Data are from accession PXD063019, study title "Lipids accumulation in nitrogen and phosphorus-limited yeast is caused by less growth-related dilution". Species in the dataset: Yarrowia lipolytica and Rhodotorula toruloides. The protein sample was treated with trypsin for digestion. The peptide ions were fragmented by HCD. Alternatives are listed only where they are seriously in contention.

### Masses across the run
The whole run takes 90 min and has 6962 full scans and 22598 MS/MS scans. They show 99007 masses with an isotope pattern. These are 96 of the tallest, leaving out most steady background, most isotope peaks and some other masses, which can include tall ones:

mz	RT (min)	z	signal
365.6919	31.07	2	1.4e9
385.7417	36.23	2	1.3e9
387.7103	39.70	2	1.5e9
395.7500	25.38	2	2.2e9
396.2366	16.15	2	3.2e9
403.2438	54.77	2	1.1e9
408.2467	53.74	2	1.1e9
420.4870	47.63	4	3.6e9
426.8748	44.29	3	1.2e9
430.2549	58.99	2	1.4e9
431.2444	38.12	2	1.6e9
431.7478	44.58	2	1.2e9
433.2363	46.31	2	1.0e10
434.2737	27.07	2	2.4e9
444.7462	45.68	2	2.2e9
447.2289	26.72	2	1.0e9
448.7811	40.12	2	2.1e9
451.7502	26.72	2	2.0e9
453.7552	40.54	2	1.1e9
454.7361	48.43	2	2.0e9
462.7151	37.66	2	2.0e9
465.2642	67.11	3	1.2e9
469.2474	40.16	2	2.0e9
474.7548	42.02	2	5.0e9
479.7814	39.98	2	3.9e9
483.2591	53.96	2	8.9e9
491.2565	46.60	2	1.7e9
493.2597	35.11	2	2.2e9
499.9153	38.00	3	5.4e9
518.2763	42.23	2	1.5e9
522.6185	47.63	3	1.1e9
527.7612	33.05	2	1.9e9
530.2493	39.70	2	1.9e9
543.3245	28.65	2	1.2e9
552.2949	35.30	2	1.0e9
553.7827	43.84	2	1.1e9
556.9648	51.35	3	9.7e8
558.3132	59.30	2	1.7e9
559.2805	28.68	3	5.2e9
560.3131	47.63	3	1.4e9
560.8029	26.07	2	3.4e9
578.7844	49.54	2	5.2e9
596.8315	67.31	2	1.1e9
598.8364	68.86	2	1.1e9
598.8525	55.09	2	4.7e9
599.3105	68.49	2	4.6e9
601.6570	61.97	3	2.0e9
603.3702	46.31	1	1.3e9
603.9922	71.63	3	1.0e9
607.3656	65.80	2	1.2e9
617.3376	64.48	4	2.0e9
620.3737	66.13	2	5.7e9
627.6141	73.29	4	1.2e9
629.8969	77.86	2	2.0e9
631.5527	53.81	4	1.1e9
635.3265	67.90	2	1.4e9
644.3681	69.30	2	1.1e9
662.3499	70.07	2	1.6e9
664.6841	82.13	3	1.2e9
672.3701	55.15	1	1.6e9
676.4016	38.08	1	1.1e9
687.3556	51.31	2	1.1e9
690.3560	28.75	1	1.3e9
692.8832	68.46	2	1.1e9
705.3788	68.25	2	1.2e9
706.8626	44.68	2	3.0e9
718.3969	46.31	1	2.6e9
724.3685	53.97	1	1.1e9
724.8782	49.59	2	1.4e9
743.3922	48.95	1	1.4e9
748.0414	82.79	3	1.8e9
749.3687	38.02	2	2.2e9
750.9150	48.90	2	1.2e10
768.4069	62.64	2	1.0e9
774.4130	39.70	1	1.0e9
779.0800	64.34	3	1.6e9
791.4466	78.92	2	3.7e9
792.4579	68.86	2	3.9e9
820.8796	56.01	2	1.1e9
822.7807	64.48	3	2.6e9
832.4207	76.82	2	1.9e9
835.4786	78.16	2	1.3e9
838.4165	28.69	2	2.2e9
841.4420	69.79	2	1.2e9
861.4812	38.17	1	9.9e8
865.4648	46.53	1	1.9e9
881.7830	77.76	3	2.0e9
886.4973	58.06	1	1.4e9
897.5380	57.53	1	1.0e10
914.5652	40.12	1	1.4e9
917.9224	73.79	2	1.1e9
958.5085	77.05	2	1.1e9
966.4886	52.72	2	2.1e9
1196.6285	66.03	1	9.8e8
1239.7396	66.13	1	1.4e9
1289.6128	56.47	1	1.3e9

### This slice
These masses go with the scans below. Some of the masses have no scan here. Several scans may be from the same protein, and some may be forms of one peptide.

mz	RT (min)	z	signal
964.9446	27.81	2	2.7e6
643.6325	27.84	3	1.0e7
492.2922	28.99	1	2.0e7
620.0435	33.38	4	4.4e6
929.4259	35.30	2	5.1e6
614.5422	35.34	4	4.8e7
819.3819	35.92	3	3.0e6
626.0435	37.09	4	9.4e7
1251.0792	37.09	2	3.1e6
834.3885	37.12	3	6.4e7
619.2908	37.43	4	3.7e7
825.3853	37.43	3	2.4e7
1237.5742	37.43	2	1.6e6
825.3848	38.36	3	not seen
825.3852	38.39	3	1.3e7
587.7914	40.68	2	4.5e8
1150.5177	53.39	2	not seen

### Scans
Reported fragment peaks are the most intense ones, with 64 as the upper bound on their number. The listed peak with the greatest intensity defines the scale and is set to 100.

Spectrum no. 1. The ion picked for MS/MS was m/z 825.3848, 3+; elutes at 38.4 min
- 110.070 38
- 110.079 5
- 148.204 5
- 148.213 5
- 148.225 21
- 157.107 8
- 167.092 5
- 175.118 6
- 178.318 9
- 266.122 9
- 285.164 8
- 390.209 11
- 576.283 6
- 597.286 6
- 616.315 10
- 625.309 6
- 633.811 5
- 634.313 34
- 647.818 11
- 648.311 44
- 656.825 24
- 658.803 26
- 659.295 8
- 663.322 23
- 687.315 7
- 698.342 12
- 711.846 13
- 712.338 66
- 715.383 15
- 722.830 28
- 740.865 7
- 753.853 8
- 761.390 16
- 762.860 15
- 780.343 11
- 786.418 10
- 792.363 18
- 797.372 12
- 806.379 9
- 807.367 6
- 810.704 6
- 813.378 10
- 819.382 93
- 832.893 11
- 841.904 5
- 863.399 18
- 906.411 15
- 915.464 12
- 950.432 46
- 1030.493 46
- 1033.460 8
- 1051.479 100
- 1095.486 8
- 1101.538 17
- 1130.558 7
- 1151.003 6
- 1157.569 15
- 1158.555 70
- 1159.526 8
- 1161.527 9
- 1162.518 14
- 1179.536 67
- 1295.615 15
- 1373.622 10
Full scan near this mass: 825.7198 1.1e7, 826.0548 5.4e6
Call: RQPYAVAEN(+0.98)AGHQTSAESWGTGR
Chance of being right: 0.99
From: RHTO0S09e01420g1_1 (RHTO0S_09e01420g, A0A061B336)
Matched peaks: y10 1051.48, prec-H2O+++ 819.38, b11 1158.56, y11 1179.54, b13++ 712.34, b9 1030.49, y9 950.43, b12++ 648.31, imm. H 110.07, y14++ 722.83, y12++ 658.80, y6 663.32, y8 863.40, y7 792.36, b10 1101.54, b6 715.38, b14++ 762.86, b12 1295.62, b17++ 906.41, y11-NH3 1162.52, b8 915.46, b15-H2O++ 797.37, y15++ 780.34, y4 390.21, b16-H2O++ 832.89, b7 786.42, b5 616.32, y13 1373.62, b15++ 806.38, int. HQ 266.12, y11-H2O 1161.53, y22++ 1159.53, b2 285.16, y1-H2O 157.11, y21++ 1095.49, b14-H2O++ 753.85, y10-H2O 1033.46, a11 1130.56, y13++ 687.32, y5 576.28, y1 175.12, y22-NH3++ 1151.00, b16++ 841.90

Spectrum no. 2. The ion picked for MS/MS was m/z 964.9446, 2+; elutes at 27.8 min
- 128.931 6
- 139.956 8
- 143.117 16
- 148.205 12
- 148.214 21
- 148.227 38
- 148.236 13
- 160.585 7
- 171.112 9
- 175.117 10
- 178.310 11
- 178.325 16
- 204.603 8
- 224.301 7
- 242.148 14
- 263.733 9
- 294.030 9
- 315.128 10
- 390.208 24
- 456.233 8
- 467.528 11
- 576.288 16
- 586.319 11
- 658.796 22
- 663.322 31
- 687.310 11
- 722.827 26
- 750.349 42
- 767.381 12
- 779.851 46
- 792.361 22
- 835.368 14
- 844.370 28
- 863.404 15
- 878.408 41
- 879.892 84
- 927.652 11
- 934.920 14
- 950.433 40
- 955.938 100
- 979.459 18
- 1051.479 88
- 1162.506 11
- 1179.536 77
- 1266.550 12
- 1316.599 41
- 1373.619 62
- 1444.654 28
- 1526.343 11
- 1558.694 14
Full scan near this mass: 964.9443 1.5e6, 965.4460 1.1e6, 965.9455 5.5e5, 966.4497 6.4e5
Against scan 1, the neutral mass is about 545.26 Da lighter. Recurring here: scan 1's y8, y9, y10, y11, y12++, y13, y13++ and y14++. Shifted by that mass: scan 1's b12 to 750.35 (b8 here).
Call: AVAENAGHQTSAESWGTGR
Chance of being right: 0.99
From: RHTO0S09e01420g1_1 (RHTO0S_09e01420g, A0A061B336)
Matched peaks: prec-H2O++ 955.94, y10 1051.48, y17++ 879.89, y11 1179.54, y13 1373.62, y15++ 779.85, b8 750.35, b9 878.41, y12 1316.60, y9 950.43, y6 663.32, y14 1444.65, y16++ 844.37, y14++ 722.83, y4 390.21, y7 792.36, y12++ 658.80, b10 979.46, y5 576.29, a2 143.12, y8 863.40, b3 242.15, y15 1558.69, y16-H2O++ 835.37, b13 1266.55, y13++ 687.31, y11-NH3 1162.51, y1 175.12, int. AEN 315.13, b2 171.11

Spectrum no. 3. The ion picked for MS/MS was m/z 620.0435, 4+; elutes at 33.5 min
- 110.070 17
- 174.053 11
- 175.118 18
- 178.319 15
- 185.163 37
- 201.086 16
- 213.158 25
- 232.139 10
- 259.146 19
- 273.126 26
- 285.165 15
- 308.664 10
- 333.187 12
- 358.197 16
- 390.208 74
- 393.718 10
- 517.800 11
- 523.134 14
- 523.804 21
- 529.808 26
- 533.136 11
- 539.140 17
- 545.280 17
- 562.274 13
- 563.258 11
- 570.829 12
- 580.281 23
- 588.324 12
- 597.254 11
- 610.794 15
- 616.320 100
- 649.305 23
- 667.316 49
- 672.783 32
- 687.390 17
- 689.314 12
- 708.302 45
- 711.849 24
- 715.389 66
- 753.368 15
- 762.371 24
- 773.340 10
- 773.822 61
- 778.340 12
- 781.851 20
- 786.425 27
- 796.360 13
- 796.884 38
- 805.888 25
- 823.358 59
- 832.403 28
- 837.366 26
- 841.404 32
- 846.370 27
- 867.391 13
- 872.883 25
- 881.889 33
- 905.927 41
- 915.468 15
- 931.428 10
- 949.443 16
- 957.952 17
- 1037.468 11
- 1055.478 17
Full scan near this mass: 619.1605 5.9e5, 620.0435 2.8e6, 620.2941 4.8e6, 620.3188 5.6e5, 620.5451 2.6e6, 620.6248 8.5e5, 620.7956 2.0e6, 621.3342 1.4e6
Relative to scan 1, the neutral mass is about 3.01 Da heavier. The peaks in common include that scan's b2, b5, b6, b7, b8, y1 and y4. Moved by the same mass, divided by the ion's charge: that scan's y15++ to 781.85.
Call: RQPYAVAENAGHQTSAESW(+3.99)GTGR
Chance of being right: 0.90
From: RHTO0S09e01420g1_1 (RHTO0S_09e01420g, A0A061B336)
Matched peaks: b5 616.32, y4 390.21, b6 715.39, y6 667.32, b17++ 905.93, b15-H2O++ 796.88, y17++ 881.89, b16++ 841.40, b16-H2O++ 832.40, y16++ 846.37, b7 786.43, y16-H2O++ 837.37, b15++ 805.89, y17-H2O++ 872.88, b14++ 762.37, b13++ 711.85, y6-H2O 649.31, y5 580.28, y15++ 781.85, y1 175.12, imm. H 110.07, y10 1055.48, b4 545.28, y19-H2O++ 957.95, a6 687.39, b6++ 358.20, b18++ 949.44, int. AE 201.09, b8 915.47, b14-H2O++ 753.37, b2 285.17, y8 867.39, y7 796.36, y5-H2O 562.27, a5 588.32, y7-H2O 778.34, y3 333.19, y13++ 689.31, y10-H2O 1037.47, y5-NH3 563.26, b5++ 308.66, y2 232.14, b7++ 393.72, y15-NH3++ 773.34, y18++ 931.43

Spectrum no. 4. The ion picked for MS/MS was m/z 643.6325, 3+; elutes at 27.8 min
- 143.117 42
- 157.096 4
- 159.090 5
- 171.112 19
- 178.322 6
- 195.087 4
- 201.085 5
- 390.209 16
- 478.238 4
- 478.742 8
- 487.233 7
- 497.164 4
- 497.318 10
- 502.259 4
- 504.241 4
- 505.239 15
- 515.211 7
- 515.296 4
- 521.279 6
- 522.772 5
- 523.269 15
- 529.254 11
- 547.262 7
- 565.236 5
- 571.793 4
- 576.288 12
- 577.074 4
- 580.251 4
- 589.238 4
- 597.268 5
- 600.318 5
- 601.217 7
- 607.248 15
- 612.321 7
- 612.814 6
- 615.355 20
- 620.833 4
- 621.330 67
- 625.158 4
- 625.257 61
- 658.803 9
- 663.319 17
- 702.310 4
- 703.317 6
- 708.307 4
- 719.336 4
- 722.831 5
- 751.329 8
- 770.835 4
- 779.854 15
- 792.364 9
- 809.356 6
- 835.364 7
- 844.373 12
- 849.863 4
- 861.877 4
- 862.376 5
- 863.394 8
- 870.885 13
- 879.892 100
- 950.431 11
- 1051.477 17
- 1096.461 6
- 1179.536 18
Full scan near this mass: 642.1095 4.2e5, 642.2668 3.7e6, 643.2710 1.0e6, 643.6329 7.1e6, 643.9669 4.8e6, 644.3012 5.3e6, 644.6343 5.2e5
Same neutral mass as scan 2, in a different charge state and at about the same time. The peaks in common include that scan's y9, y10, y11, y12++, y14++, y15++, y16++ and y17++.
Call: AVAENAGHQTSAESWGTGR
Chance of being right: 0.99
From: RHTO0S09e01420g1_1 (RHTO0S_09e01420g, A0A061B336)
Matched peaks: y17++ 879.89, a2 143.12, b2 171.11, y11 1179.54, y6 663.32, y10 1051.48, y4 390.21, y15++ 779.85, y17-H2O++ 870.89, y5 576.29, y16++ 844.37, y9 950.43, y7 792.36, y12++ 658.80, y8 863.39, y16-H2O++ 835.36, int. AE 201.09, y14++ 722.83, imm. W 159.09, int. GH 195.09

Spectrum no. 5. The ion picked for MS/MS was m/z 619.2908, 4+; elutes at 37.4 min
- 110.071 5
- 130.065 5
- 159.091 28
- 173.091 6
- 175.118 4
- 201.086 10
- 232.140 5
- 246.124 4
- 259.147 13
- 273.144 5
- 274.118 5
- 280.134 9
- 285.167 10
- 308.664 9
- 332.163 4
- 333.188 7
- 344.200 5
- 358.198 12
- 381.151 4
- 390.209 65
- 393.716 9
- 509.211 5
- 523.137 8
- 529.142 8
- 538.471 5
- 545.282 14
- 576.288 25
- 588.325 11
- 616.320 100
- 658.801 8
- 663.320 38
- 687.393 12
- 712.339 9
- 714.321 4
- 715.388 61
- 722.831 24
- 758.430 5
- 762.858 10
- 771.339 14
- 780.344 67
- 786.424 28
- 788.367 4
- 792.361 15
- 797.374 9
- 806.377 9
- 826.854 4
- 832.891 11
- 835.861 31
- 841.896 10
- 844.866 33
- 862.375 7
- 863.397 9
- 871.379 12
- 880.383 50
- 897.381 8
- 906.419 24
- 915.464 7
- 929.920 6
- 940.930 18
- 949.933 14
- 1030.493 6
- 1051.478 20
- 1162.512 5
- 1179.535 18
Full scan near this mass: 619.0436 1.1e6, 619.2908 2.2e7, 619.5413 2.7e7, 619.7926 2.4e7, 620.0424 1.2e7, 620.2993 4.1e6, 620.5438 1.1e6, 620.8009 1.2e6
Same neutral mass as scan 1, at another charge. Recurring here: that scan's y6, y7, y8, y10, y11, y12++, y14++ and y15++.
Call: RQPYAVAEN(+0.98)AGHQTSAESWGTGR
Chance of being right: 0.99
From: RHTO0S09e01420g1_1 (RHTO0S_09e01420g, A0A061B336)
Matched peaks: b5 616.32, y15++ 780.34, y4 390.21, b6 715.39, y17++ 880.38, y6 663.32, y16++ 844.87, y16-H2O++ 835.86, imm. W 159.09, b7 786.42, y5 576.29, b17++ 906.42, y14++ 722.83, y10 1051.48, b18-H2O++ 940.93, y11 1179.54, y7 792.36, y15-H2O++ 771.34, b4 545.28, b18++ 949.93, b6++ 358.20, a6 687.39, y17-H2O++ 871.38, a5 588.33, b16-H2O++ 832.89, b2 285.17, b16++ 841.90, b14++ 762.86, int. AE 201.09, b15-H2O++ 797.37, y5-NH3++ 280.13, b5++ 308.66, b13++ 712.34, b7++ 393.72, y8 863.40, b15++ 806.38, y12++ 658.80, y3 333.19, b8 915.46, int. AE-CO 173.09, b9 1030.49, y18++ 929.92, a7 758.43, b4++ 273.14, y11-NH3 1162.51, int. SW 274.12, y2 232.14, imm. H 110.07, int. SW-CO 246.12, int. N(+0.98)AGH 381.15, y1 175.12, y6++ 332.16, y14-NH3++ 714.32

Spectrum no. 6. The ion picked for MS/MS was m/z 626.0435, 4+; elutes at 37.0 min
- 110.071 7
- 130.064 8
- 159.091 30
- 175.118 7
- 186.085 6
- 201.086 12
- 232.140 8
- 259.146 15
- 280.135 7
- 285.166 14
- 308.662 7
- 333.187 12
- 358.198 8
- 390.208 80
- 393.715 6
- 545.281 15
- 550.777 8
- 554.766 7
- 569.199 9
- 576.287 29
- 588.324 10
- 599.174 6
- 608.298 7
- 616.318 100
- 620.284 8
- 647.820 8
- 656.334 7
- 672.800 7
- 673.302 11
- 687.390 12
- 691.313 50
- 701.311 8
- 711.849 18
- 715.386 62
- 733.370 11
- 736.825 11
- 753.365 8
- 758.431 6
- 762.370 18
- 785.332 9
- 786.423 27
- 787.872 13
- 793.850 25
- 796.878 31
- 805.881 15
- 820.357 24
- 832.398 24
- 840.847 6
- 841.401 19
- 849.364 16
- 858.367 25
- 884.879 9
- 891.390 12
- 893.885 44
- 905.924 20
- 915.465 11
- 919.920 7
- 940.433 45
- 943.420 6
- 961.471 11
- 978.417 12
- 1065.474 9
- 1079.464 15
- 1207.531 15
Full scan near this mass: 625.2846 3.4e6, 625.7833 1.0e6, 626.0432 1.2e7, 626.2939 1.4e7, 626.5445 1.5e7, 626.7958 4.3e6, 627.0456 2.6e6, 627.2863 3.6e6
Compared with scan 3, the neutral mass is about 24.00 Da heavier. The peaks in common include scan 3's b14++, b15++, b16++, b17++, y1, y2, y3 and y4. Moved by the same mass, divided by the ion's charge: scan 3's y6 to 691.31, y7 to 820.36, y8 to 891.39, y10 to 1079.46, y13++ to 701.31.
Call: RQPYAVAENAGHQTSAES(+27.99)WGTGR
Chance of being right: 0.90
From: RHTO0S09e01420g1_1 (RHTO0S_09e01420g, A0A061B336)
Matched peaks: b5 616.32, y4 390.21, b6 715.39, y6 691.31, y17++ 893.89, b15-H2O++ 796.88, imm. W 159.09, y5 576.29, b7 786.42, y15++ 793.85, y16++ 858.37, b16-H2O++ 832.40, y7 820.36, b17++ 905.92, b16++ 841.40, b13++ 711.85, b14++ 762.37, y16-H2O++ 849.36, y11 1207.53, b4 545.28, y10 1079.46, b15++ 805.88, b2 285.17, y8 891.39, y3 333.19, int. AE 201.09, a6 687.39, y9 978.42, y14++ 736.83, b8 915.47, y6-H2O 673.30, a5 588.32, y15-NH3++ 785.33, y17-H2O++ 884.88, b14-H2O++ 753.37, y13++ 701.31, b6++ 358.20, y2 232.14, b10++ 550.78, b12++ 647.82, y1 175.12, y5-NH3++ 280.14, b5++ 308.66, y12++ 672.80, imm. H 110.07, a7 758.43, y18++ 943.42, b7++ 393.72, int. NA 186.09

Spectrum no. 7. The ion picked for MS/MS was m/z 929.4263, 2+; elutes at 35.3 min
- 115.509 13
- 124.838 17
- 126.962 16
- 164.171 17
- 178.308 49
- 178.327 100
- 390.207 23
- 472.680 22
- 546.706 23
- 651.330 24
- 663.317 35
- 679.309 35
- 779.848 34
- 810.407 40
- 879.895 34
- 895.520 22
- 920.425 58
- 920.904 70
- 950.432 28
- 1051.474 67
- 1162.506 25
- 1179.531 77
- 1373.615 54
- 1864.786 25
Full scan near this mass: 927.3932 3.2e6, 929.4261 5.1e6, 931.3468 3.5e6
Relative to scan 2, this peptide measures about 71.04 Da lighter. Shared peaks include scan 2's y4, y6, y9, y10, y11, y13, y15++ and y17++. Shifted by that mass: scan 2's b8 to 679.31 (b7 here).
Call: VAENAGHQTSAESWGTGR
Chance of being right: 0.90
From: RHTO0S09e01420g1_1 (RHTO0S_09e01420g, A0A061B336)
Matched peaks: y11 1179.53, prec-NH3++ 920.90, y10 1051.47, y13 1373.62, b7 679.31, y6 663.32, y15++ 779.85, y17++ 879.90, y9 950.43, y11-NH3 1162.51, y4 390.21

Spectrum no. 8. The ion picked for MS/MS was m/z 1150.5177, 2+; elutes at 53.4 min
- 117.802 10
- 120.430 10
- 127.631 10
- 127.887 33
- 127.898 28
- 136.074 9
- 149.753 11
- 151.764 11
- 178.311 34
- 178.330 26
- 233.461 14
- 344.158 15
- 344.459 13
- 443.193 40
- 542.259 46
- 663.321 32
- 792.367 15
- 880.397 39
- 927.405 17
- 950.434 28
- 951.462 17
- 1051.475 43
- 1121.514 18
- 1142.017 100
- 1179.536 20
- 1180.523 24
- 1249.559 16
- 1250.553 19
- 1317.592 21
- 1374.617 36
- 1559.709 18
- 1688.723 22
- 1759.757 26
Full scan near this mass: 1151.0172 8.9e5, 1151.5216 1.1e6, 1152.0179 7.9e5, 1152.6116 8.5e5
Against scan 4, this peptide measures about 371.15 Da heavier. Shared peaks include scan 4's y6, y7, y9, y10 and y11. Shifted by that mass: that scan's b2 to 542.26 (b5 here).
Call: (-17.03)-QPYAVAENAGHQTSAESWGTGR
Chance of being right: 0.90
From: RHTO0S09e01420g1_1 (RHTO0S_09e01420g, A0A061B336)
Matched peaks: prec-NH3++ 1142.02, b5 542.26, y10 1051.48, b4 443.19, y6 663.32, y9 950.43, y11 1179.54, b12 isotope 1250.55, b11 1121.51, b9 927.41, b12 1249.56, y7 792.37, a3 344.16, imm. Y 136.07

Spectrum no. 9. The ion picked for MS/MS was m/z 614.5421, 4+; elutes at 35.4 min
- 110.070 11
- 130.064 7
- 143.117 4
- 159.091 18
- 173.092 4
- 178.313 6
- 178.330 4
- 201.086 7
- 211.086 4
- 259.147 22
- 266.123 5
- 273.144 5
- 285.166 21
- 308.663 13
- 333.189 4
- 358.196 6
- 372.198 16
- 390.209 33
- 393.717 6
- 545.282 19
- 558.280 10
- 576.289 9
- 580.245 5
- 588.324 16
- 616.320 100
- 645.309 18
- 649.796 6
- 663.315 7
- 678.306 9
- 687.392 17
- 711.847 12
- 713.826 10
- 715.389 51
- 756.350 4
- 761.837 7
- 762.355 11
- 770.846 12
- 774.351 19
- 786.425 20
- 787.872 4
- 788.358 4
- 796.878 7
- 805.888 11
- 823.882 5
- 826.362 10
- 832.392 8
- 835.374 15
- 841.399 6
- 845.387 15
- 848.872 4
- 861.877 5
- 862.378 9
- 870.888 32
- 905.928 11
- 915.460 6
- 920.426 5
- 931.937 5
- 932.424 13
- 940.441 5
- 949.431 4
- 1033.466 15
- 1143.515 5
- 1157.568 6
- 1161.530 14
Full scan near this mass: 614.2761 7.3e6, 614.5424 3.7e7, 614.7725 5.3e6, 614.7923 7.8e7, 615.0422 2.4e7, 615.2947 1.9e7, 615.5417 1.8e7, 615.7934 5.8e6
Against scan 1, the neutral mass is about 18.99 Da lighter. Shared peaks include scan 1's b2, b5, b6, b7, b8, y4 and y5. Moved by the same mass, divided by the ion's charge: scan 1's y15++ to 770.85.
Call: RQPYAVAENAGHQTSAES(-18.01)WGTGR
Chance of being right: 0.85
From: RHTO0S09e01420g1_1 (RHTO0S_09e01420g, A0A061B336)
Matched peaks: b5 616.32, b6 715.39, y4 390.21, y17++ 870.89, b2 285.17, b7 786.43, b4 545.28, y7 774.35, y6 645.31, imm. W 159.09, a6 687.39, a5 588.32, y4-H2O 372.20, y10 1033.47, y8 845.39, y16++ 835.37, y11 1161.53, y9 932.42, b5++ 308.66, y15++ 770.85, b13++ 711.85, imm. H 110.07, b17++ 905.93, b15++ 805.89, y16-H2O++ 826.36, y14++ 713.83, y5-H2O 558.28, y13++ 678.31, y5 576.29, y17-NH3++ 862.38, b16-H2O++ 832.39, y15-H2O++ 761.84, int. AE 201.09, b15-H2O++ 796.88, y12++ 649.80, b6++ 358.20, b16++ 841.40, b11 1157.57, b7++ 393.72, b8 915.46, int. HQ 266.12, y18++ 920.43, y17-H2O++ 861.88, y11-H2O 1143.52, b4++ 273.14, b18++ 940.44, y3 333.19, y7-H2O 756.35, int. AE-CO 173.09

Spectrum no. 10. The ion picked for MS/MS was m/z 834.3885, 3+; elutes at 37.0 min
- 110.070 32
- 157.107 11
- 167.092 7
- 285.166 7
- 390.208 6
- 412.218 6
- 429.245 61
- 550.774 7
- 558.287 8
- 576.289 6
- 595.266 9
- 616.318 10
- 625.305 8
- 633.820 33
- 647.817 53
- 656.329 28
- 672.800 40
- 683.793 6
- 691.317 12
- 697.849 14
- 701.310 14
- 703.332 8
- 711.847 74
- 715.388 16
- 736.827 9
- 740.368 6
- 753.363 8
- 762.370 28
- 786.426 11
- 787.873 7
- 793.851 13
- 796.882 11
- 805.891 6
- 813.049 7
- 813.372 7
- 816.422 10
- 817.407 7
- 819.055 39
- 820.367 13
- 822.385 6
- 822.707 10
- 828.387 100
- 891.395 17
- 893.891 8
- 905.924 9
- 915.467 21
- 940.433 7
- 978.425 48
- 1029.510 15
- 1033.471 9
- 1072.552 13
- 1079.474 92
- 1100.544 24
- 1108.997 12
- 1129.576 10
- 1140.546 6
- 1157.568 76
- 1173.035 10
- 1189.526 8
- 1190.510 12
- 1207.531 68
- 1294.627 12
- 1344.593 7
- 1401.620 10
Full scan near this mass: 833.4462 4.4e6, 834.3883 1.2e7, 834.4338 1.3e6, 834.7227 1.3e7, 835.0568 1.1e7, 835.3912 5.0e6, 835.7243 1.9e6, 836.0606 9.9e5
Same neutral mass as scan 6, at another charge and at about the same time. Recurring here: that scan's y9, y10, y11, y12++, y13++, y14++, y15++ and y17++.
Call: RQPYAVAENAGHQTSAES(+27.99)WGTGR
Chance of being right: 0.90
From: RHTO0S09e01420g1_1 (RHTO0S_09e01420g, A0A061B336)
Matched peaks: prec-H2O+++ 828.39, y10 1079.47, b11 1157.57, b13++ 711.85, y11 1207.53, b12++ 647.82, y9 978.43, y12++ 672.80, imm. H 110.07, b14++ 762.37, b10 1100.54, b8 915.47, y8 891.40, b6 715.39, b9 1029.51, y13++ 701.31, a10 1072.55, y15++ 793.85, b12 1294.63, y11-NH3 1190.51, y21++ 1109.00, y6 691.32, b7 786.43, y1-H2O 157.11, b15-H2O++ 796.88, y13 1401.62, y22++ 1173.04, b5 616.32, a11 1129.58, y14++ 736.83, b17++ 905.92, y11-H2O++ 595.27, y11-H2O 1189.53, b13-NH3++ 703.33, y17++ 893.89, b14-H2O++ 753.36, y12 1344.59, b2 285.17, b10++ 550.77, y5 576.29, b11-NH3 1140.55, y4 390.21, b15++ 805.89

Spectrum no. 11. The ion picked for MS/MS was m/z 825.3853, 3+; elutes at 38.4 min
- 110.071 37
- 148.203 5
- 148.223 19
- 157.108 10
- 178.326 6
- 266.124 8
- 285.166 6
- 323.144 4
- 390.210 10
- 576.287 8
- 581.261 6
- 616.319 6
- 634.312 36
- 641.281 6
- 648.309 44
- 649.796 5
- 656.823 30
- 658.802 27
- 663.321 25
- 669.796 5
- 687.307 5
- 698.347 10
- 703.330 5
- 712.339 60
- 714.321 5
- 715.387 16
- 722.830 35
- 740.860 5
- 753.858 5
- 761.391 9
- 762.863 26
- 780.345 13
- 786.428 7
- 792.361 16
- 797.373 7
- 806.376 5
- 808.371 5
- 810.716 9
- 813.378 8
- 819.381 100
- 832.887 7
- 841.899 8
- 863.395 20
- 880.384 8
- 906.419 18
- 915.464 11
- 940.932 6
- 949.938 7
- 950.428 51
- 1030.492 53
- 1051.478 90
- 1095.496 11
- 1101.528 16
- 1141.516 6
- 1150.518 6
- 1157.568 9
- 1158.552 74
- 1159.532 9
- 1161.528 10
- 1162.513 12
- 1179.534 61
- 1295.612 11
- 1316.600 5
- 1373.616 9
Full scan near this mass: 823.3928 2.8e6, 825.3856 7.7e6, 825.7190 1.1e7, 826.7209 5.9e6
Same neutral mass as scan 5, at another charge. Shared peaks include that scan's y7, y8, y10, y11, y12++, y14++, y15++ and y17++.
Call: RQPYAVAEN(+0.98)AGHQTSAESWGTGR
Chance of being right: 0.99
From: RHTO0S09e01420g1_1 (RHTO0S_09e01420g, A0A061B336)
Matched peaks: prec-H2O+++ 819.38, y10 1051.48, b11 1158.55, y11 1179.53, b13++ 712.34, b9 1030.49, y9 950.43, b12++ 648.31, imm. H 110.07, y14++ 722.83, y12++ 658.80, b14++ 762.86, y6 663.32, y8 863.40, b17++ 906.42, b6 715.39, y7 792.36, b10 1101.53, y15++ 780.35, y11-NH3 1162.51, b8 915.46, b12 1295.61, y21++ 1095.50, y11-H2O 1161.53, y4 390.21, y1-H2O 157.11, y22++ 1159.53, y13 1373.62, y5 576.29, y17++ 880.38, b16++ 841.90, int. HQ 266.12, b7 786.43, b16-H2O++ 832.89, b18++ 949.94, b15-H2O++ 797.37, y11-H2O++ 581.26, b5 616.32, b18-H2O++ 940.93, b2 285.17, b22++ 1150.52, b11-NH3 1141.52, y12 1316.60, b13-H2O++ 703.33, y13++ 687.31, b14-H2O++ 753.86, b15++ 806.38, y12-H2O++ 649.80, y14-NH3++ 714.32, int. GHQ 323.14

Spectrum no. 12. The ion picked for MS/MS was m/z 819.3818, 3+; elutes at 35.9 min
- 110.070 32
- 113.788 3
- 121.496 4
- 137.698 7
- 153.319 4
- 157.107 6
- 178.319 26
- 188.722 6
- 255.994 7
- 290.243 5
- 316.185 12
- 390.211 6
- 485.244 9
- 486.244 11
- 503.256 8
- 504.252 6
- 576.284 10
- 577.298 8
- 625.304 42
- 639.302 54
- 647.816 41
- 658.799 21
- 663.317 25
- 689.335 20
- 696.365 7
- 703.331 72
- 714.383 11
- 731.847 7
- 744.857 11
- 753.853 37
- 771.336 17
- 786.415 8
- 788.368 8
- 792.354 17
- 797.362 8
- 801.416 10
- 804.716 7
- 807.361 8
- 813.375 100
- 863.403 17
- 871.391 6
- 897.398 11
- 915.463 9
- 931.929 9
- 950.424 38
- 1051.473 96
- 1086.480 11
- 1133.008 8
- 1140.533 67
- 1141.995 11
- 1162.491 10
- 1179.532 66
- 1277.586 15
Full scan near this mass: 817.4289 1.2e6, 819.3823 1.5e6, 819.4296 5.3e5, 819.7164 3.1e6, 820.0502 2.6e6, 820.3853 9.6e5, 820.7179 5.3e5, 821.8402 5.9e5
Compared with scan 9, the neutral mass is about 0.98 Da heavier. The peaks in common include that scan's b7, b8, y4 and y5. Moved by the same mass, divided by the ion's charge: scan 9's y15++ to 771.34.
Call: RQPYAVAEN(-17.03)AGHQTSAESWGTGR
Chance of being right: 0.70
From: RHTO0S09e01420g1_1 (RHTO0S_09e01420g, A0A061B336), if the peptide is right
Matched peaks: prec-H2O+++ 813.38, y10 1051.47, b13++ 703.33, b11 1140.53, y11 1179.53, b12++ 639.30, y9 950.42, b14++ 753.85, imm. H 110.07, y6 663.32, y12++ 658.80, y15++ 771.34, y7 792.35, y8 863.40, b12 1277.59, y21++ 1086.48, y22-NH3++ 1142.00, b14-H2O++ 744.86, b17++ 897.40, y11-NH3 1162.49, y5 576.28, b18-H2O++ 931.93, b8 915.46, b7 786.42, b15++ 797.36, b15-H2O++ 788.37, b22-NH3++ 1133.01, y4 390.21, y1-H2O 157.11

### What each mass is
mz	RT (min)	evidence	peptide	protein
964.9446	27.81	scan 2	AVAENAGHQTSAESWGTGR	RHTO0S09e01420g1_1 (A0A061B336)
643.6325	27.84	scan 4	AVAENAGHQTSAESWGTGR	RHTO0S09e01420g1_1 (A0A061B336)
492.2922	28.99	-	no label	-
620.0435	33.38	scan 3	RQPYAVAENAGHQTSAESW(+3.99)GTGR	RHTO0S09e01420g1_1 (A0A061B336)
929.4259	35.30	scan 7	VAENAGHQTSAESWGTGR	RHTO0S09e01420g1_1 (A0A061B336)
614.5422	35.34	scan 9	RQPYAVAENAGHQTSAES(-18.01)WGTGR	RHTO0S09e01420g1_1 (A0A061B336)
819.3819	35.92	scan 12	RQPYAVAEN(-17.03)AGHQTSAESWGTGR (uncertain)	RHTO0S09e01420g1_1 (A0A061B336), if the peptide is right
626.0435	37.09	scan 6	RQPYAVAENAGHQTSAES(+27.99)WGTGR	RHTO0S09e01420g1_1 (A0A061B336)
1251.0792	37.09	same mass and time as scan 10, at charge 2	RQPYAVAENAGHQTSAES(+27.99)WGTGR	RHTO0S09e01420g1_1 (A0A061B336)
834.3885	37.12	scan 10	RQPYAVAENAGHQTSAES(+27.99)WGTGR	RHTO0S09e01420g1_1 (A0A061B336)
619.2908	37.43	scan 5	RQPYAVAEN(+0.98)AGHQTSAESWGTGR	RHTO0S09e01420g1_1 (A0A061B336)
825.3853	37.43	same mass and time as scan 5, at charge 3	RQPYAVAEN(+0.98)AGHQTSAESWGTGR	RHTO0S09e01420g1_1 (A0A061B336)
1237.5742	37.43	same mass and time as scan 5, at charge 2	RQPYAVAEN(+0.98)AGHQTSAESWGTGR	RHTO0S09e01420g1_1 (A0A061B336)
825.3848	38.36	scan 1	RQPYAVAEN(+0.98)AGHQTSAESWGTGR	RHTO0S09e01420g1_1 (A0A061B336)
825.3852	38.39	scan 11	RQPYAVAEN(+0.98)AGHQTSAESWGTGR	RHTO0S09e01420g1_1 (A0A061B336)
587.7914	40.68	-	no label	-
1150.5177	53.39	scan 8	(-17.03)-QPYAVAENAGHQTSAESWGTGR	RHTO0S09e01420g1_1 (A0A061B336)

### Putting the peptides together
- Scans 1, 2, 3, 4, 5, 6, 7, 8, 9, 10 and 11: 4 peptides of RHTO0S09e01420g1_1 (RHTO0S_09e01420g, A0A061B336). These scans cover residues 47-69 of its 373 residues. Scan 12 may belong here too.